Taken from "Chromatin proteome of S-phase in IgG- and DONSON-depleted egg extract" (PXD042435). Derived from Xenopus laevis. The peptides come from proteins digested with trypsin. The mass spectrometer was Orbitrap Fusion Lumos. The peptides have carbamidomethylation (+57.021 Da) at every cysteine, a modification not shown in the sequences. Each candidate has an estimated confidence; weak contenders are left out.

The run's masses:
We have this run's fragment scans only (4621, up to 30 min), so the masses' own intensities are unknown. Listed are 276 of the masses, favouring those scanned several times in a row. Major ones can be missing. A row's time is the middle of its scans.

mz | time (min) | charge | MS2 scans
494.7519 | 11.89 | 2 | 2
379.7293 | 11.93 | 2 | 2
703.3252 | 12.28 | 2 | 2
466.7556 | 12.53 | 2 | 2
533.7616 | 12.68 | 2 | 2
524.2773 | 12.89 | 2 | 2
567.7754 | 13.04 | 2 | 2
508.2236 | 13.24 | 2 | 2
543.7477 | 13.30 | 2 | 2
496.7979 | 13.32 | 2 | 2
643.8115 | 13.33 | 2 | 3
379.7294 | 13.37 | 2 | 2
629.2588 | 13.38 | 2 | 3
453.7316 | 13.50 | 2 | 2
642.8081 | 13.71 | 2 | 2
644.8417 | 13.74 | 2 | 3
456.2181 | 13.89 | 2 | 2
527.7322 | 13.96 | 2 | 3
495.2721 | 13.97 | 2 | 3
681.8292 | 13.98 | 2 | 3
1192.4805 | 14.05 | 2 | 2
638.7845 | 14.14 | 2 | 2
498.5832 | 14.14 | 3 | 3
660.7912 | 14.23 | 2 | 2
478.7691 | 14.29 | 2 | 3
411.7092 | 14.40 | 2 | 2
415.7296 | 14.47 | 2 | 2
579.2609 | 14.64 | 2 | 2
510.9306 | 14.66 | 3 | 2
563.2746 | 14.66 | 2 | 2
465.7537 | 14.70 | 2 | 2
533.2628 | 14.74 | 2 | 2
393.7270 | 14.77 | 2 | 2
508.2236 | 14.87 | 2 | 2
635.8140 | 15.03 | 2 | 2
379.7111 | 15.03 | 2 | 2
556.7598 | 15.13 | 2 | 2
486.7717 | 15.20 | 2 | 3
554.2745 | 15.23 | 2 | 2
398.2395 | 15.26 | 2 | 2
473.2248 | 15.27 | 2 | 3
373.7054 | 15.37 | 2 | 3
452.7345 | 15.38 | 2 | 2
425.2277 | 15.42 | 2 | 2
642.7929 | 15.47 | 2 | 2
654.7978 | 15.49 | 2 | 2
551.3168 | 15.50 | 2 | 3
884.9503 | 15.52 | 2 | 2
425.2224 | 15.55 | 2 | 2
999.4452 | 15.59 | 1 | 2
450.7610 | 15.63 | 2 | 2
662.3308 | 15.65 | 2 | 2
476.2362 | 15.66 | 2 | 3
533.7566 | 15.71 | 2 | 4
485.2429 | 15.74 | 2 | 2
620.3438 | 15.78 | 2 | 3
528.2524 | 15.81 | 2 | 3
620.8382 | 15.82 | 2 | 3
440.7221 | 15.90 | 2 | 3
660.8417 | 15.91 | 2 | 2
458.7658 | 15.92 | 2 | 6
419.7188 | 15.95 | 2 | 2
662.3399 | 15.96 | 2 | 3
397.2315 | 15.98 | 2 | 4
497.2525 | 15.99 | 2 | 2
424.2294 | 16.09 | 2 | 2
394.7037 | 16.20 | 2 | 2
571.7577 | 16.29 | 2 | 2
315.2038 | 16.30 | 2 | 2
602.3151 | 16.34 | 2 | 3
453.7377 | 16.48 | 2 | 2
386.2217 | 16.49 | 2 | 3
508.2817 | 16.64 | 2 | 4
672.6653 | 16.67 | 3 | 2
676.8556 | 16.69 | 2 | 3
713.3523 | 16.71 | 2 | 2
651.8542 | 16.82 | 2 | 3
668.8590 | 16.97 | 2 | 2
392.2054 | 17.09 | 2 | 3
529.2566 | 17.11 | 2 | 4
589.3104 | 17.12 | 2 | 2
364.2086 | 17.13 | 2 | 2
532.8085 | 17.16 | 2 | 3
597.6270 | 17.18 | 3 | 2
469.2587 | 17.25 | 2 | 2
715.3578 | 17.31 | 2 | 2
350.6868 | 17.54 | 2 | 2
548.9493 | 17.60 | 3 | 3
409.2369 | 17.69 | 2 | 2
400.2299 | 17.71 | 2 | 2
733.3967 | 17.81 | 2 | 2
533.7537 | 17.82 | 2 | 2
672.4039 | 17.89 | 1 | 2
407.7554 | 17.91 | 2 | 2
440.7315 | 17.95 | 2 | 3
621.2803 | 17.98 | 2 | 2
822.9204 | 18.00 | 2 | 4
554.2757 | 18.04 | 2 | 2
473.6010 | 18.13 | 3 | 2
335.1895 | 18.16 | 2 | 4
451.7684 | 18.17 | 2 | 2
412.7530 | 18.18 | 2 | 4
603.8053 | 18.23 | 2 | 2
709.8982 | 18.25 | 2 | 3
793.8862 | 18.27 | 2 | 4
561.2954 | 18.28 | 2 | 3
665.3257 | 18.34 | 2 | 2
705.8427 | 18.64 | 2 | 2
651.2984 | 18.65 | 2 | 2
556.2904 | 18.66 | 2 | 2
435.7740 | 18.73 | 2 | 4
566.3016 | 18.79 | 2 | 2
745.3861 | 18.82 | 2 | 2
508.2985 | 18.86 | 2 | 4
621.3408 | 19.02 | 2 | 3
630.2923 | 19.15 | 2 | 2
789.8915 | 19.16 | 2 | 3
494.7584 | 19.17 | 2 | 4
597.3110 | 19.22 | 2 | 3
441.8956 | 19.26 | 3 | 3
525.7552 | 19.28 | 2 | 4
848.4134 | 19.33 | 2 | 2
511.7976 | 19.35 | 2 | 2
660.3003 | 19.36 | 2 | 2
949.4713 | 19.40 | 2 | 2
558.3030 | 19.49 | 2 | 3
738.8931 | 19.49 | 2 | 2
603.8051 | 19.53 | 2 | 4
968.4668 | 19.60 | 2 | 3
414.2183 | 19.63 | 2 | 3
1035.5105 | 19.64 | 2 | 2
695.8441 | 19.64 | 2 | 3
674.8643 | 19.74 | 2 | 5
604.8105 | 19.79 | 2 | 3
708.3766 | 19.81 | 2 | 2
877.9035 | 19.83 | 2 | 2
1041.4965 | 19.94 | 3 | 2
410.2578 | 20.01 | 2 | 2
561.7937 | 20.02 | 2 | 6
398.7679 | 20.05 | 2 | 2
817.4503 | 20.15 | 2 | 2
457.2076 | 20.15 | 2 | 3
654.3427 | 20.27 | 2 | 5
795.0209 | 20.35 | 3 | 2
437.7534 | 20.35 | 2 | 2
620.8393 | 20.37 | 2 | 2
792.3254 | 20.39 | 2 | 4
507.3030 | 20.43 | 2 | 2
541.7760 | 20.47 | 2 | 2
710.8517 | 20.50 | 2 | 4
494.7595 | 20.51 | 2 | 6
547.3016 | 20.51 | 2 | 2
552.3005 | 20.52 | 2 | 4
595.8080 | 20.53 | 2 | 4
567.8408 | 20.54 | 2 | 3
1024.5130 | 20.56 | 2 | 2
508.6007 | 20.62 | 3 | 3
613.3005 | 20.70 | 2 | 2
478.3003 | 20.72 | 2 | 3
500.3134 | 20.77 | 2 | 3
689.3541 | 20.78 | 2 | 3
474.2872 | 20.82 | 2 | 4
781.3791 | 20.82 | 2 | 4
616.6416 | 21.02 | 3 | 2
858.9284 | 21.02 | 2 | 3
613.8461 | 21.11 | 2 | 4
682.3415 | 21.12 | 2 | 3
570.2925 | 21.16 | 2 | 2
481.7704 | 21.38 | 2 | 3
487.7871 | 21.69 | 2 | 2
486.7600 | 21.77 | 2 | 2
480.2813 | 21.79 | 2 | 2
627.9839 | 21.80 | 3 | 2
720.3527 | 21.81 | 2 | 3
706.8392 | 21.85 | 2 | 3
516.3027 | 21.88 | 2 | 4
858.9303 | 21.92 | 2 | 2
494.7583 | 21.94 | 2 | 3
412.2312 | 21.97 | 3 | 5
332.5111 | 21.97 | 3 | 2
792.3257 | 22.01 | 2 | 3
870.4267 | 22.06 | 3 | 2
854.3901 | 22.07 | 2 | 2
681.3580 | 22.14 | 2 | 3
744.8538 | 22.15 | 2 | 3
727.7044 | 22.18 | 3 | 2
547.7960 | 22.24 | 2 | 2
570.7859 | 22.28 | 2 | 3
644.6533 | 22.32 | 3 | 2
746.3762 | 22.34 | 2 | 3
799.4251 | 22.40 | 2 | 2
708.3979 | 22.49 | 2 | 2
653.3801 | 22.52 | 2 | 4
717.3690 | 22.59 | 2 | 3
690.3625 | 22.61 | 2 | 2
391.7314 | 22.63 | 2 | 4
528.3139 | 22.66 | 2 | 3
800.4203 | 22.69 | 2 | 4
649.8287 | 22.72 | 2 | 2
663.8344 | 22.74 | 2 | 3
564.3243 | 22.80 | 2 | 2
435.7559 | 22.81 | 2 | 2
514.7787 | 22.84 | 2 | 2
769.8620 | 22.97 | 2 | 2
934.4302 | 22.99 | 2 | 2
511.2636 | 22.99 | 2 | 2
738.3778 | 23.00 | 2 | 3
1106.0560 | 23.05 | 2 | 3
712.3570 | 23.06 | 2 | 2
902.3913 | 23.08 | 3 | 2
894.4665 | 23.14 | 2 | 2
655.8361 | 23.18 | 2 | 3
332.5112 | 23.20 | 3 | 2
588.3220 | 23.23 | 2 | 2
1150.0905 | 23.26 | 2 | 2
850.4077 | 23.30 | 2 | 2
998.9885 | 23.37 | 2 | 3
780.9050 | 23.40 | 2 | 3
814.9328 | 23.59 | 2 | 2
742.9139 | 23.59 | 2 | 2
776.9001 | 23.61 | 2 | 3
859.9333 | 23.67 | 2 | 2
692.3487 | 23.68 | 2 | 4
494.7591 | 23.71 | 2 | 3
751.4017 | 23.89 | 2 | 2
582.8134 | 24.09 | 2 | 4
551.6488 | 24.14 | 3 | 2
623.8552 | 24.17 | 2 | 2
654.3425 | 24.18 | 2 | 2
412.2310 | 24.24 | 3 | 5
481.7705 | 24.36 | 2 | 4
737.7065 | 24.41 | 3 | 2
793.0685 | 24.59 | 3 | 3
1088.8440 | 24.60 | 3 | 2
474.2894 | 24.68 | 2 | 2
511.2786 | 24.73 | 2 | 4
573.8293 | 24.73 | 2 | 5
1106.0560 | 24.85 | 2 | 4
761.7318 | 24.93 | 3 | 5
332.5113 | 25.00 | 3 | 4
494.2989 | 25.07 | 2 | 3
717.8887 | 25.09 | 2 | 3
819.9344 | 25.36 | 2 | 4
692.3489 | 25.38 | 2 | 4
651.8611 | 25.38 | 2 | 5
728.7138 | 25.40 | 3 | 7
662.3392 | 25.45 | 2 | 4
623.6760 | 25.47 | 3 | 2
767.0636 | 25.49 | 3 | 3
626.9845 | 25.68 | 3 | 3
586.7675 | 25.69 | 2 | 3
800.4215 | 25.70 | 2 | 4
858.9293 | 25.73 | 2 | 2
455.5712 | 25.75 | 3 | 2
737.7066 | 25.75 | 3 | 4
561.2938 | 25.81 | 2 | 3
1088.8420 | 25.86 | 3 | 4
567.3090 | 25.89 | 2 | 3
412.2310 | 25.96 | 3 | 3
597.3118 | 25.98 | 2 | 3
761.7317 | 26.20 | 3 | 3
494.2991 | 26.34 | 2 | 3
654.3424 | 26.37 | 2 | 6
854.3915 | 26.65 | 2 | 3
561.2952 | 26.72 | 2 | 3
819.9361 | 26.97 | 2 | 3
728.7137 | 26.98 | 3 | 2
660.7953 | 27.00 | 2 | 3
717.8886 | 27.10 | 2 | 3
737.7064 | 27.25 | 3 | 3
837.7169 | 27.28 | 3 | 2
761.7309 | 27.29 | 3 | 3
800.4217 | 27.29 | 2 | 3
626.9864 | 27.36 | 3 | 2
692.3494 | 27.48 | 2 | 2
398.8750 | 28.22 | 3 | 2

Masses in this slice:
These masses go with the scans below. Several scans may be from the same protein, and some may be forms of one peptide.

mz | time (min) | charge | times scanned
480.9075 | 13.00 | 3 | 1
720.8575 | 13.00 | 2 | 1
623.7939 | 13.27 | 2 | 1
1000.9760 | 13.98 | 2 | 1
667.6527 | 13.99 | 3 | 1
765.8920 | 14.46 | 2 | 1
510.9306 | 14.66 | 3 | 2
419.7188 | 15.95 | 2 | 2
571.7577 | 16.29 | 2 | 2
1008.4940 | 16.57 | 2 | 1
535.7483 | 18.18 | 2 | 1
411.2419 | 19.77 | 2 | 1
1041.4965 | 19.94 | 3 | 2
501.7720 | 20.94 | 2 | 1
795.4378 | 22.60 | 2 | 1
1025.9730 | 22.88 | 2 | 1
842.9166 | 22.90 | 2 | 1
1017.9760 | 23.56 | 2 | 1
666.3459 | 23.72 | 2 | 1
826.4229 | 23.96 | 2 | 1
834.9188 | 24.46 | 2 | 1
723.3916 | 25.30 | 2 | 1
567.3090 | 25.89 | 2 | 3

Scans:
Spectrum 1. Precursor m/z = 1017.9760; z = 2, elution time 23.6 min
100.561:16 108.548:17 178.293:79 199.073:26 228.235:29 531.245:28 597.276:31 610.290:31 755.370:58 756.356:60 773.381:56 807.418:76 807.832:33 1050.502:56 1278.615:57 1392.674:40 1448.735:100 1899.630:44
Rank 1: EEDNVGLDLNEPIYMQR
How sure: 0.90
Fragment ions: 597.276 y4, 807.418 y6, 1050.502 y8, 1278.615 y10, 1448.735 y12

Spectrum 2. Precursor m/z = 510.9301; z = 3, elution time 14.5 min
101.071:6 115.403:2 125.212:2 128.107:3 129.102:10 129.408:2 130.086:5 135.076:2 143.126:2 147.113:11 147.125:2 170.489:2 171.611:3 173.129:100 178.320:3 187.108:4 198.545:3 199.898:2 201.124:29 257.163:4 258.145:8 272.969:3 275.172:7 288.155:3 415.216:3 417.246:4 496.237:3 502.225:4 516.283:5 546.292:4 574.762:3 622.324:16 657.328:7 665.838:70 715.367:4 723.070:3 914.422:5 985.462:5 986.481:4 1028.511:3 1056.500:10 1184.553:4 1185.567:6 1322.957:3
Rank 1: TVSPDRSELEAAQK
How sure: 0.99
Fragment ions: 101.071 imm Q, 129.102 y1-18, 130.086 y1-17, 147.113 y1, 173.129 a2, 187.108 int. VS, 201.124 b2, 257.163 y2-18, 258.145 y2-17, 275.172 y2, 288.155 b3, 415.216 y11^3, 417.246 y4, 516.283 y9^2, 546.292 y5, 622.324 y11^2, 657.328 y12-17^2, 665.838 y12^2, 715.367 y13^2, 1185.567 b11

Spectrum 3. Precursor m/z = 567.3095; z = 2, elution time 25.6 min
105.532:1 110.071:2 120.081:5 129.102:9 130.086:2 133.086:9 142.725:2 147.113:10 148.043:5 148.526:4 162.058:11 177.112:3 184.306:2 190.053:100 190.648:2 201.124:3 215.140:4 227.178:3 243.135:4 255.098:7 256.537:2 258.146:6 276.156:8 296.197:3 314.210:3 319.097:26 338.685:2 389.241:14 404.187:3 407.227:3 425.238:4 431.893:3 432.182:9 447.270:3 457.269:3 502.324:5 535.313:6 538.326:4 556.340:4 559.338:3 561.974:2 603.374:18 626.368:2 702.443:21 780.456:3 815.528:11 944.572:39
Rank 1: (ac)-M(ox)ELVTILEK
How sure: 0.99
Fragment ions: 129.102 y1-18, 130.086 y1-17, 147.113 y1, 162.058 a1, 190.053 b1, 201.124 int. VT, 215.140 int. TI, 227.178 int. IL, 243.135 int. EL, 255.098 b2-64, 258.146 y2-18, 276.156 y2, 296.197 int. LVT-18, 314.210 int. LVT, 319.097 b2, 389.241 y3, 404.187 a3, 432.182 b3, 457.269 int. TILE, 502.324 y4, 535.313 precursor-64^2, 603.374 y5, 702.443 y6, 815.528 y7, 944.572 y8

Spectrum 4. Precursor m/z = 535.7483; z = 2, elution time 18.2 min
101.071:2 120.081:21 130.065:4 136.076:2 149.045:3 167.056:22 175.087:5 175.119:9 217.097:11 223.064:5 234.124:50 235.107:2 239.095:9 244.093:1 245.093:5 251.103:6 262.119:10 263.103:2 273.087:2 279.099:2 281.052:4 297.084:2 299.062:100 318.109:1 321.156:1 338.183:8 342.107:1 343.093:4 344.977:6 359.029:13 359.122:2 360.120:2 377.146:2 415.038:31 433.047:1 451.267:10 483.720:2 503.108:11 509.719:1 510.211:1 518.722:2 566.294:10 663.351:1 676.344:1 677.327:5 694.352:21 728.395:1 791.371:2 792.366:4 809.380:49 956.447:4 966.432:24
Rank 1: NFDQDLYR
How sure: 0.99
Fragment ions: 101.071 imm Q, 120.081 imm F, 136.076 imm Y, 175.119 y1, 234.124 a2, 235.107 int. FD-28, 244.093 int. DQ, 245.093 b2-17, 262.119 b2, 263.103 int. FD, 321.156 y2-17, 338.183 y2, 359.122 int. DQD, 360.120 b3-17, 377.146 b3, 451.267 y3, 566.294 y4, 676.344 y5-18, 677.327 y5-17, 694.352 y5, 791.371 y6-18, 809.380 y6, 956.447 y7

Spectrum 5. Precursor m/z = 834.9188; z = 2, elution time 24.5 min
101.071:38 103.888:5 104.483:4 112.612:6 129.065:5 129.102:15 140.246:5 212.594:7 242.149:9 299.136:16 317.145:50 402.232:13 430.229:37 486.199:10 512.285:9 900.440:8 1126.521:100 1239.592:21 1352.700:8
Rank 1: TSQIIPEMQEAFFK
How sure: 0.90
Fragment ions: 101.071 imm Q, 129.102 y1-18, 242.149 int. QI, 299.136 b3-18, 317.145 b3, 402.232 a4, 430.229 b4, 486.199 int. PEMQ, 512.285 y4, 900.440 b8, 1126.521 y9, 1239.592 y10, 1352.700 y11

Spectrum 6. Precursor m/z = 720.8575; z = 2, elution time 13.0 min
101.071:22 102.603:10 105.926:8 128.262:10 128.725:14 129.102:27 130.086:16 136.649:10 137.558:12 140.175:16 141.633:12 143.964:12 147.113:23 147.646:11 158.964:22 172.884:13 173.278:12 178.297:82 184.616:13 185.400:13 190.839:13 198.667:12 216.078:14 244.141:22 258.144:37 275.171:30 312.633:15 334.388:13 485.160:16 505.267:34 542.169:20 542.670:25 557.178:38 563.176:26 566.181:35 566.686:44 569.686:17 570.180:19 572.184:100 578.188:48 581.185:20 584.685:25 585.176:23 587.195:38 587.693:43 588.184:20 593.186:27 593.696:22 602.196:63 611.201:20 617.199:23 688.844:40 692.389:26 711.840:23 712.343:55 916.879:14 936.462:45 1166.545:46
Rank 1: RLHGIDEDTEQK
How sure: 0.90
Fragment ions: 101.071 imm Q, 129.102 y1-18, 130.086 y1-17, 147.113 y1, 258.144 y2-17, 275.171 y2, 505.267 y4, 692.389 b6, 711.840 precursor-18^2, 712.343 precursor-17^2, 936.462 b8, 1166.545 b10

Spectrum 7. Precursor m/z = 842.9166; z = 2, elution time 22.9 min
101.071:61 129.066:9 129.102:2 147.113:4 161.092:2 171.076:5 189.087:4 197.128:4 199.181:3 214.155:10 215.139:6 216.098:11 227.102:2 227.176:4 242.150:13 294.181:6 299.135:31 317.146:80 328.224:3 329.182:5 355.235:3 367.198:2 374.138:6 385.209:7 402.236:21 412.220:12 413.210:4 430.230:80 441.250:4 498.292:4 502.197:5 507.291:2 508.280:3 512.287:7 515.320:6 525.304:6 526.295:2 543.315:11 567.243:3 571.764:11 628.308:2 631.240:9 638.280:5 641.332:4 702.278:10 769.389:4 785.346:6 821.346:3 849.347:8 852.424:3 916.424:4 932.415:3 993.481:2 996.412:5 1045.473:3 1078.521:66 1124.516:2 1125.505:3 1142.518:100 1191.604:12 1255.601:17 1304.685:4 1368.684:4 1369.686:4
Compared with scan 5, the neutral mass is about 16.00 Da heavier. The peaks in common include that scan's b3, b4 and y4. Shifted by that mass: that scan's y9 to 1142.518, y10 to 1255.601, y11 to 1368.684.
Rank 1: TSQIIPEM(ox)QEAFFK
How sure: 0.99
Fragment ions: 101.071 imm Q, 129.102 y1-18, 147.113 y1, 161.092 a2, 171.076 b2-18, 189.087 b2, 199.181 int. II-28, 214.155 int. QI-28, 216.098 int. SQ, 227.102 int. PE, 227.176 int. II, 242.150 int. QI, 294.181 y2, 299.135 b3-18, 317.146 b3, 329.182 int. SQI, 355.235 int. QII, 374.138 int. PEM(ox), 402.236 a4, 412.220 b4-18, 430.230 b4, 441.250 y3, 502.197 int. PEM(ox)Q, 512.287 y4, 515.320 a5, 525.304 b5-18, 543.315 b5, 571.764 y9^2, 628.308 y10^2, 631.240 int. PEM(ox)QE, 641.332 y5, 702.278 int. PEM(ox)QEA, 769.389 y6, 852.424 y7-64, 916.424 y7, 1045.473 y8, 1078.521 y9-64, 1124.516 y9-18, 1142.518 y9, 1191.604 y10-64, 1255.601 y10, 1304.685 y11-64, 1368.684 y11, 1369.686 y11 M+1

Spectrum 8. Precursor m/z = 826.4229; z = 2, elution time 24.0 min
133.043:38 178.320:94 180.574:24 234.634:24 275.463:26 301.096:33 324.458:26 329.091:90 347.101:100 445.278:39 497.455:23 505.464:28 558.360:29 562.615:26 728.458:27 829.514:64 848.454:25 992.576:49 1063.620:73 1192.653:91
Rank 1: EGCIEAYTGIIQGLK
How sure: 0.50
Lower-ranked matches: EGCLEAYTGIIQGLK, 0.50
Fragment ions (first sequence): 133.043 imm C(cam), 329.091 b3-18, 347.101 b3, 445.278 y4, 558.360 y5, 728.458 y7, 829.514 y8, 992.576 y9, 1063.620 y10, 1192.653 y11

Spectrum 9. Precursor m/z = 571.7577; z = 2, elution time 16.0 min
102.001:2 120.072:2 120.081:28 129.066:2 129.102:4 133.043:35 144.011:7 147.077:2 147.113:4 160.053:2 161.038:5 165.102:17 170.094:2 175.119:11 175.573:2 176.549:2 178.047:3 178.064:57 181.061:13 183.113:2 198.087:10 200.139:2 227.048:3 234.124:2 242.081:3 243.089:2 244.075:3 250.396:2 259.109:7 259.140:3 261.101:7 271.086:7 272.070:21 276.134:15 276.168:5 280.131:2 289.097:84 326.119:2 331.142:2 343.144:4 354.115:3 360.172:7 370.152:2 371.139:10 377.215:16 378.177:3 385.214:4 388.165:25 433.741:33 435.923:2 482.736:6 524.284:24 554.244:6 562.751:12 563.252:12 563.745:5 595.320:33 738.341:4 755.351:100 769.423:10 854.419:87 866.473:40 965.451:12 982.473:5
Rank 1: CQVCAFTTR
How sure: 0.99
Fragment ions: 120.081 imm F, 133.043 a1, 175.119 y1, 259.140 y2-17, 261.101 a2, 271.086 b2-18, 272.070 b2-17, 276.168 y2, 289.097 b2, 331.142 int. VCA, 360.172 a3, 370.152 b3-18, 371.139 b3-17, 377.215 y3, 378.177 y6^2, 388.165 b3, 482.736 y8-18^2, 524.284 y4, 562.751 precursor-18^2, 563.252 precursor-18^2 M+1, 595.320 y5, 755.351 y6, 854.419 y7, 965.451 y8-17, 982.473 y8

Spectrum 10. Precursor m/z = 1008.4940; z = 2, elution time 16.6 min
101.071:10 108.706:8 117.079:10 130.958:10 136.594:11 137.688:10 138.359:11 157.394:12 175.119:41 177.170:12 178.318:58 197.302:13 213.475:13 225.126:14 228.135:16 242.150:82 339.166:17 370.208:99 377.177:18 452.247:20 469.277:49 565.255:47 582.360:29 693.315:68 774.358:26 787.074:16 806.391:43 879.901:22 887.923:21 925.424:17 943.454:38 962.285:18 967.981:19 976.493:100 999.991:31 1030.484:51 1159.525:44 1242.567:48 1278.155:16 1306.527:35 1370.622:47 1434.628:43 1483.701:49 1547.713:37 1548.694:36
Rank 1: LQQVLQM(ox)ESHIQSTSDR
How sure: 0.99
Fragment ions: 101.071 imm Q, 175.119 y1, 225.126 b2-17, 228.135 int. QV, 242.150 b2, 370.208 b3, 377.177 y3, 452.247 b4-17, 469.277 b4, 565.255 y5, 582.360 b5, 693.315 y6, 774.358 y13^2, 887.923 y15^2, 943.454 y8, 976.493 precursor-64^2, 1030.484 y9, 1159.525 y10, 1242.567 y11-64, 1370.622 y12-64, 1434.628 y12, 1547.713 y13

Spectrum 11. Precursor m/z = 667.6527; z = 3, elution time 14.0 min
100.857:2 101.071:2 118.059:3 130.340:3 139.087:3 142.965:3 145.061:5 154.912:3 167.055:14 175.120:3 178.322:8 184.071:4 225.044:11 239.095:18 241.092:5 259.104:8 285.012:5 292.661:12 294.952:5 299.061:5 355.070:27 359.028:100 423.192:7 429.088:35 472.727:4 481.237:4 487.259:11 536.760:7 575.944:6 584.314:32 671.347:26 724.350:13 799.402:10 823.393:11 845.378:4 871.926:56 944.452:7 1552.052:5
Rank 1: GSNPPTPHGEEVQSPPSQR
How sure: 0.99
Fragment ions: 101.071 imm Q, 145.061 b2, 175.120 y1, 241.092 b3-18, 259.104 b3, 292.661 y5^2, 423.192 b9^2, 487.259 y4, 584.314 y5, 671.347 y6, 724.350 y13^2, 799.402 y7, 823.393 y15^2, 845.378 b9, 871.926 y16^2

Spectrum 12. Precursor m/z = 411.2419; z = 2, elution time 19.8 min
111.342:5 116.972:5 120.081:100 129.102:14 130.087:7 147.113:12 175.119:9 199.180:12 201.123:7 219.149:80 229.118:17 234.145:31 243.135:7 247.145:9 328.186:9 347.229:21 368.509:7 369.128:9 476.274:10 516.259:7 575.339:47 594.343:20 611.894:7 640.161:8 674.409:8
Rank 1: FVVELSK
How sure: 0.99
Fragment ions: 120.081 imm F, 129.102 y1-18, 130.087 y1-17, 147.113 y1, 201.123 int. LS, 219.149 a2, 229.118 int. VE, 234.145 y2, 243.135 int. EL, 247.145 b2, 328.186 int. VVE, 347.229 y3, 476.274 y4, 575.339 y5, 674.409 y6

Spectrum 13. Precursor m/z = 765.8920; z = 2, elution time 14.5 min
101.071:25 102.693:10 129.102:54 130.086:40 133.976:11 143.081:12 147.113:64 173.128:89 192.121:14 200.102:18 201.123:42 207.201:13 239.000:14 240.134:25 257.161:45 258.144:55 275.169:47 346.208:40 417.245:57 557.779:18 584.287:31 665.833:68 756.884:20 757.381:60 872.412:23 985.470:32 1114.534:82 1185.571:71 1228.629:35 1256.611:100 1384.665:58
The same neutral mass as scan 2, in a different charge state and at about the same time. The peaks in common include that scan's b2, b11, y1, y2, y4 and y12^2.
Rank 1: TVSPDRSELEAAQK
How sure: 0.90
Fragment ions: 101.071 imm Q, 129.102 y1-18, 130.086 y1-17, 143.081 int. AA, 147.113 y1, 173.128 a2, 200.102 int. AQ, 201.123 b2, 257.161 y2-18, 258.144 y2-17, 275.169 y2, 346.208 y3, 417.245 y4, 584.287 b11-18^2, 665.833 y12^2, 756.884 precursor-18^2, 757.381 precursor-17^2, 872.412 b8, 1114.534 b10, 1185.571 b11, 1256.611 b12, 1384.665 b13

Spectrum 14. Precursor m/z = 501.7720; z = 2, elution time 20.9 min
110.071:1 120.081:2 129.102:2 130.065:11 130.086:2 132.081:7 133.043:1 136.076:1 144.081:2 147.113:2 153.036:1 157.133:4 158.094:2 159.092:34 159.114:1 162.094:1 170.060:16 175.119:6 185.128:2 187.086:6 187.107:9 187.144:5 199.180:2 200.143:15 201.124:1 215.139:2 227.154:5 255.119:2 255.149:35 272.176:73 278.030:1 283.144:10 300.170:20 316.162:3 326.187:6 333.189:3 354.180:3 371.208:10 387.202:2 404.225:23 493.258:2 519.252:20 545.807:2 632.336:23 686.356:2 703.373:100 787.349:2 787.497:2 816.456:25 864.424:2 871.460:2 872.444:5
Rank 1: WLAIDASAR
How sure: 0.99
Fragment ions: 157.133 int. LA-28, 158.094 y1-17, 159.092 imm W, 175.119 y1, 185.128 int. LA, 272.176 a2, 300.170 b2, 316.162 y3-17, 333.189 y3, 371.208 b3, 387.202 y4-17, 404.225 y4, 493.258 precursor-17^2, 519.252 y5, 632.336 y6, 703.373 y7, 816.456 y8

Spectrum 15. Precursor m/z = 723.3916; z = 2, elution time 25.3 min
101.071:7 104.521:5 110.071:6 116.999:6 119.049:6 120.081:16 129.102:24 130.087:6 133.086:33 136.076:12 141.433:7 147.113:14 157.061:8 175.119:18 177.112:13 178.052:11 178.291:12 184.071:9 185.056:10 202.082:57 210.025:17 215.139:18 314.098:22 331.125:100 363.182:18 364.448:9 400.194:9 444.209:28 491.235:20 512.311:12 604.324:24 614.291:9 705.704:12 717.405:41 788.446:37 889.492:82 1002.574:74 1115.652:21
Rank 1: SNEILTAIIQGMR
How sure: 0.99
Fragment ions: 101.071 imm Q, 175.119 y1, 184.071 b2-18, 185.056 b2-17, 202.082 b2, 215.139 int. LT, 314.098 b3-17, 331.125 b3, 363.182 y3, 444.209 b4, 491.235 y4, 604.324 y5, 717.405 y6, 788.446 y7, 889.492 y8, 1002.574 y9, 1115.652 y10

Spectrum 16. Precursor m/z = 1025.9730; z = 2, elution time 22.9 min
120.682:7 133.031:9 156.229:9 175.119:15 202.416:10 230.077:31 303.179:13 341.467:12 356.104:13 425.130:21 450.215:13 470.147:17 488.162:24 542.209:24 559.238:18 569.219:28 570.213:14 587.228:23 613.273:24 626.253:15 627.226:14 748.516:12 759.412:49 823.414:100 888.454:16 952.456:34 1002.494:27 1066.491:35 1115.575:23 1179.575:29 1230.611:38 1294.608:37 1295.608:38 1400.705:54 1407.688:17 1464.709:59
Compared with scan 1, the neutral mass is about 15.99 Da heavier. Shifted by that mass: that scan's y4 to 613.273, y6 to 823.414, y8 to 1066.491, y10 to 1294.608, y12 to 1464.709.
Rank 1: EEDNVGLDLNEPIYM(ox)QR
How sure: 0.99
Fragment ions: 175.119 y1, 230.077 int. DN, 303.179 y2, 356.104 b3-18, 450.215 y3, 470.147 b4-18, 488.162 b4, 559.238 a5, 569.219 b5-18, 570.213 b5-17, 587.228 b5, 613.273 y4, 627.226 b6-17, 759.412 y6-64, 823.414 y6, 888.454 y7-64, 952.456 y7, 1002.494 y8-64, 1066.491 y8, 1179.575 y9, 1230.611 y10-64, 1294.608 y10, 1295.608 y10 M+1, 1407.688 y11, 1464.709 y12

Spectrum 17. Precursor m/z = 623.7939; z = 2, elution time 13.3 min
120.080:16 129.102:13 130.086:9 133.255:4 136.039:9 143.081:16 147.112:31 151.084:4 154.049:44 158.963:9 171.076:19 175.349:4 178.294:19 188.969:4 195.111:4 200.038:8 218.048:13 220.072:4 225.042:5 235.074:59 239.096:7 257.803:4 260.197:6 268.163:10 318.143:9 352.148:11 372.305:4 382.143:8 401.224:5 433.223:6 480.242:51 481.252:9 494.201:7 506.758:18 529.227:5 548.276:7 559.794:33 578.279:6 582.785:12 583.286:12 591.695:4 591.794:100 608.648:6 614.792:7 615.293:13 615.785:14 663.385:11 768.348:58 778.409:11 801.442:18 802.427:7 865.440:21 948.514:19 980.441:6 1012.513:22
Rank 1: SM(ox)FSDKQM(ox)IK
How sure: 0.99
Fragment ions: 120.080 imm F, 129.102 y1-18, 130.086 y1-17, 147.112 y1, 171.076 b2-64, 235.074 b2, 260.197 y2, 318.143 b3-64, 382.143 b3, 401.224 y7-64^2, 433.223 y7^2, 494.201 b8^2, 506.758 y8^2, 591.794 precursor-64^2, 614.792 precursor-18^2, 663.385 y5, 778.409 y6, 801.442 y7-64, 865.440 y7, 948.514 y8-64, 1012.513 y8

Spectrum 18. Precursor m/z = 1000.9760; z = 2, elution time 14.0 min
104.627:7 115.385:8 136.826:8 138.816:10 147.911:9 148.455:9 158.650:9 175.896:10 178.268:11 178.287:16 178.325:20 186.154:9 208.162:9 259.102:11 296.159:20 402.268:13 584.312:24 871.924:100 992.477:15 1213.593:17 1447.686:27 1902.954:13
Same neutral mass as scan 11, at another charge and at about the same time. Recurring here: scan 11's b3, y5 and y16^2.
Rank 1: GSNPPTPHGEEVQSPPSQR
How sure: 0.60
Fragment ions: 259.102 b3, 296.159 int. PPT, 584.312 y5, 871.924 y16^2, 1447.686 y13

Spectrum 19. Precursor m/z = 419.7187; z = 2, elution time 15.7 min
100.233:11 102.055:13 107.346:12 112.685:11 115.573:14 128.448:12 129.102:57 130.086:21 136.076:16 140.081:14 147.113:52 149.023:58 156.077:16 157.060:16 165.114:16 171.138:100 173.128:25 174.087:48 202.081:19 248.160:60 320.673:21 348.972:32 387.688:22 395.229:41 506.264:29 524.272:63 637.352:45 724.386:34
Rank 1: NSLEFTK
How sure: 0.99
Fragment ions: 102.055 imm E, 129.102 y1-18, 130.086 y1-17, 147.113 y1, 174.087 a2, 202.081 b2, 248.160 y2, 395.229 y3, 506.264 y4-18, 524.272 y4, 637.352 y5, 724.386 y6

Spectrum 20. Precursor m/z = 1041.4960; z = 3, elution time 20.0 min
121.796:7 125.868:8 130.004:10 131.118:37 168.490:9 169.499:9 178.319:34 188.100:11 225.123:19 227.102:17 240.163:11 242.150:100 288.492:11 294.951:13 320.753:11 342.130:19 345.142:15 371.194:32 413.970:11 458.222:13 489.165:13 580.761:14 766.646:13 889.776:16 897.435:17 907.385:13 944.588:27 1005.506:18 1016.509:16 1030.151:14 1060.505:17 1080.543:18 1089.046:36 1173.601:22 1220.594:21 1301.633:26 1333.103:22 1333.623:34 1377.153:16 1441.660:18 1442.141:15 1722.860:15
Rank 1: LQESPEDM(ox)PAGQTPHTTILYGHNDLVDK
How sure: 0.90
Fragment ions: 225.123 b2-17, 242.150 b2, 342.130 int. PED, 345.142 int. QES, 371.194 b3, 458.222 b4, 489.165 int. PEDM(ox), 897.435 y8, 1060.505 y9, 1080.543 y20-17^2, 1089.046 y20^2, 1173.601 y10, 1722.860 y15

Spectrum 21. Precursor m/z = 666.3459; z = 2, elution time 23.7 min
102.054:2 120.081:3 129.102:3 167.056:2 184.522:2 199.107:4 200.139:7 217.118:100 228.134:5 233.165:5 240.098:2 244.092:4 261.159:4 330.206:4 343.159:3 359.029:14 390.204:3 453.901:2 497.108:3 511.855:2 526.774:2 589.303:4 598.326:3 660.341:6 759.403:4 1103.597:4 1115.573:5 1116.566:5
Rank 1: FLEQAAVENLPT
How sure: 0.99
Fragment ions: 102.054 y1-18, 120.081 imm F, 199.107 y2-18, 200.139 int. NL-28, 217.118 y2, 228.134 int. NL, 233.165 a2, 244.092 int. EN, 261.159 b2, 330.206 y3, 390.204 b3, 589.303 b5, 660.341 b6, 759.403 b7, 1115.573 b10

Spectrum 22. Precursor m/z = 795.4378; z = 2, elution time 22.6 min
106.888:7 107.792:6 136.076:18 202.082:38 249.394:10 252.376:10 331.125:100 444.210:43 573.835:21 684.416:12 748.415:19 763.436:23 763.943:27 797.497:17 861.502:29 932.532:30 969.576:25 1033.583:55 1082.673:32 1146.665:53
Relative to scan 15, this peptide measures about 144.09 Da heavier. The peaks in common include scan 15's b2, b3 and b4. Shifted by that mass: scan 15's y5 to 748.415 (y6 here), y6 to 861.502 (y7 here), y7 to 932.532 (y8 here), y8 to 1033.583 (y9 here), y9 to 1146.665 (y10 here).
Rank 1: SNEILTAIIQGM(ox)RK
How sure: 0.99
Fragment ions: 202.082 b2, 331.125 b3, 444.210 b4, 573.835 y10^2, 684.416 y6-64, 748.415 y6, 763.436 precursor-64^2, 763.943 precursor-64^2 M+1, 797.497 y7-64, 861.502 y7, 932.532 y8, 1033.583 y9, 1082.673 y10-64, 1146.665 y10

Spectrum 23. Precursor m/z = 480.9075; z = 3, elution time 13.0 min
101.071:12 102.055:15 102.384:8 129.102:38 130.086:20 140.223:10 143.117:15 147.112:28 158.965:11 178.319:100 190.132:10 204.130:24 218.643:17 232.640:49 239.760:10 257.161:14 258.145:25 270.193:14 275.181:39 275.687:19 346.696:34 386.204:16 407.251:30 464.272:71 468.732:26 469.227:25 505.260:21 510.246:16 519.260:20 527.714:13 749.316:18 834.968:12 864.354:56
Rank 1: RLHGIDEDTEQK
How sure: 0.99
Fragment ions: 101.071 imm Q, 102.055 imm E, 129.102 y1-18, 130.086 y1-17, 147.112 y1, 204.130 b3^2, 232.640 b4^2, 257.161 y2-18, 258.145 y2-17, 270.193 b2, 346.696 b6^2, 386.204 y3-18, 407.251 b3, 464.272 b4, 468.732 b8^2, 505.260 y4, 510.246 b9-18^2, 519.260 b9^2, 864.354 y7

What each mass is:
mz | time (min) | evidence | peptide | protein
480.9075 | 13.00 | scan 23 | RLHGIDEDTEQK | mcm4-b (or a close relative)
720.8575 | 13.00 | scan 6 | RLHGIDEDTEQK | mcm4-b (or a close relative)
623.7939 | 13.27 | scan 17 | SM(ox)FSDKQM(ox)IK | mcm4-b (or a close relative)
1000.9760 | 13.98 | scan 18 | GSNPPTPHGEEVQSPPSQR (uncertain) | mcm4-b, if the peptide is right
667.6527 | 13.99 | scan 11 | GSNPPTPHGEEVQSPPSQR | mcm4-b
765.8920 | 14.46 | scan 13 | TVSPDRSELEAAQK | a variant or close relative of kpnb1
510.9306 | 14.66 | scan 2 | TVSPDRSELEAAQK | a variant or close relative of kpnb1
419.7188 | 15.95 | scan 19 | NSLEFTK | kpnb1
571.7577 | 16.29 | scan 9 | CQVCAFTTR | mcm4-b (or a close relative)
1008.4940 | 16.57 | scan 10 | LQQVLQM(ox)ESHIQSTSDR | a variant or close relative of kpnb1
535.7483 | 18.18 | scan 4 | NFDQDLYR | mcm4-b
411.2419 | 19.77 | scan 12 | FVVELSK | kpnb1
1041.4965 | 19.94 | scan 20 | LQESPEDM(ox)PAGQTPHTTILYGHNDLVDK | mcm4-b
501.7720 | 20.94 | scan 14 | WLAIDASAR | kpnb1
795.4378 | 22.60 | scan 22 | SNEILTAIIQGM(ox)RK | kpnb1
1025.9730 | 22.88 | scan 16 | EEDNVGLDLNEPIYM(ox)QR | mcm4-b
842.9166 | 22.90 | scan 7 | TSQIIPEM(ox)QEAFFK | mcm4-b
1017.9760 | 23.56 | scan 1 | EEDNVGLDLNEPIYMQR | mcm4-b
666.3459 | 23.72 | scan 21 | FLEQAAVENLPT | kpnb1
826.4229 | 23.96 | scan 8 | EGCIEAYTGIIQGLK (I or L uncertain) | kpnb1
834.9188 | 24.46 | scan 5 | TSQIIPEMQEAFFK | mcm4-b
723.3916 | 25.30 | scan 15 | SNEILTAIIQGMR | kpnb1
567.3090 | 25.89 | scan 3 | (ac)-M(ox)ELVTILEK | kpnb1

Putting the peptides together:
- Scans 1, 4, 5, 6, 7, 9, 11, 16, 17, 20 and 23: 8 peptides of DNA replication licensing factor mcm4-B (mcm4-b, P30664). These scans cover residues 18-36, 180-196, 217-224, 292-314, 344-381 and 428-439 of its 863 residues. 3 of the peptides could also come from a close relative. Scan 18 may belong here too.
- Scans 2, 3, 8, 10, 12, 13, 14, 15, 19, 21 and 22: 10 peptides of Importin subunit beta (kpnb1, P52297) or of its close relatives.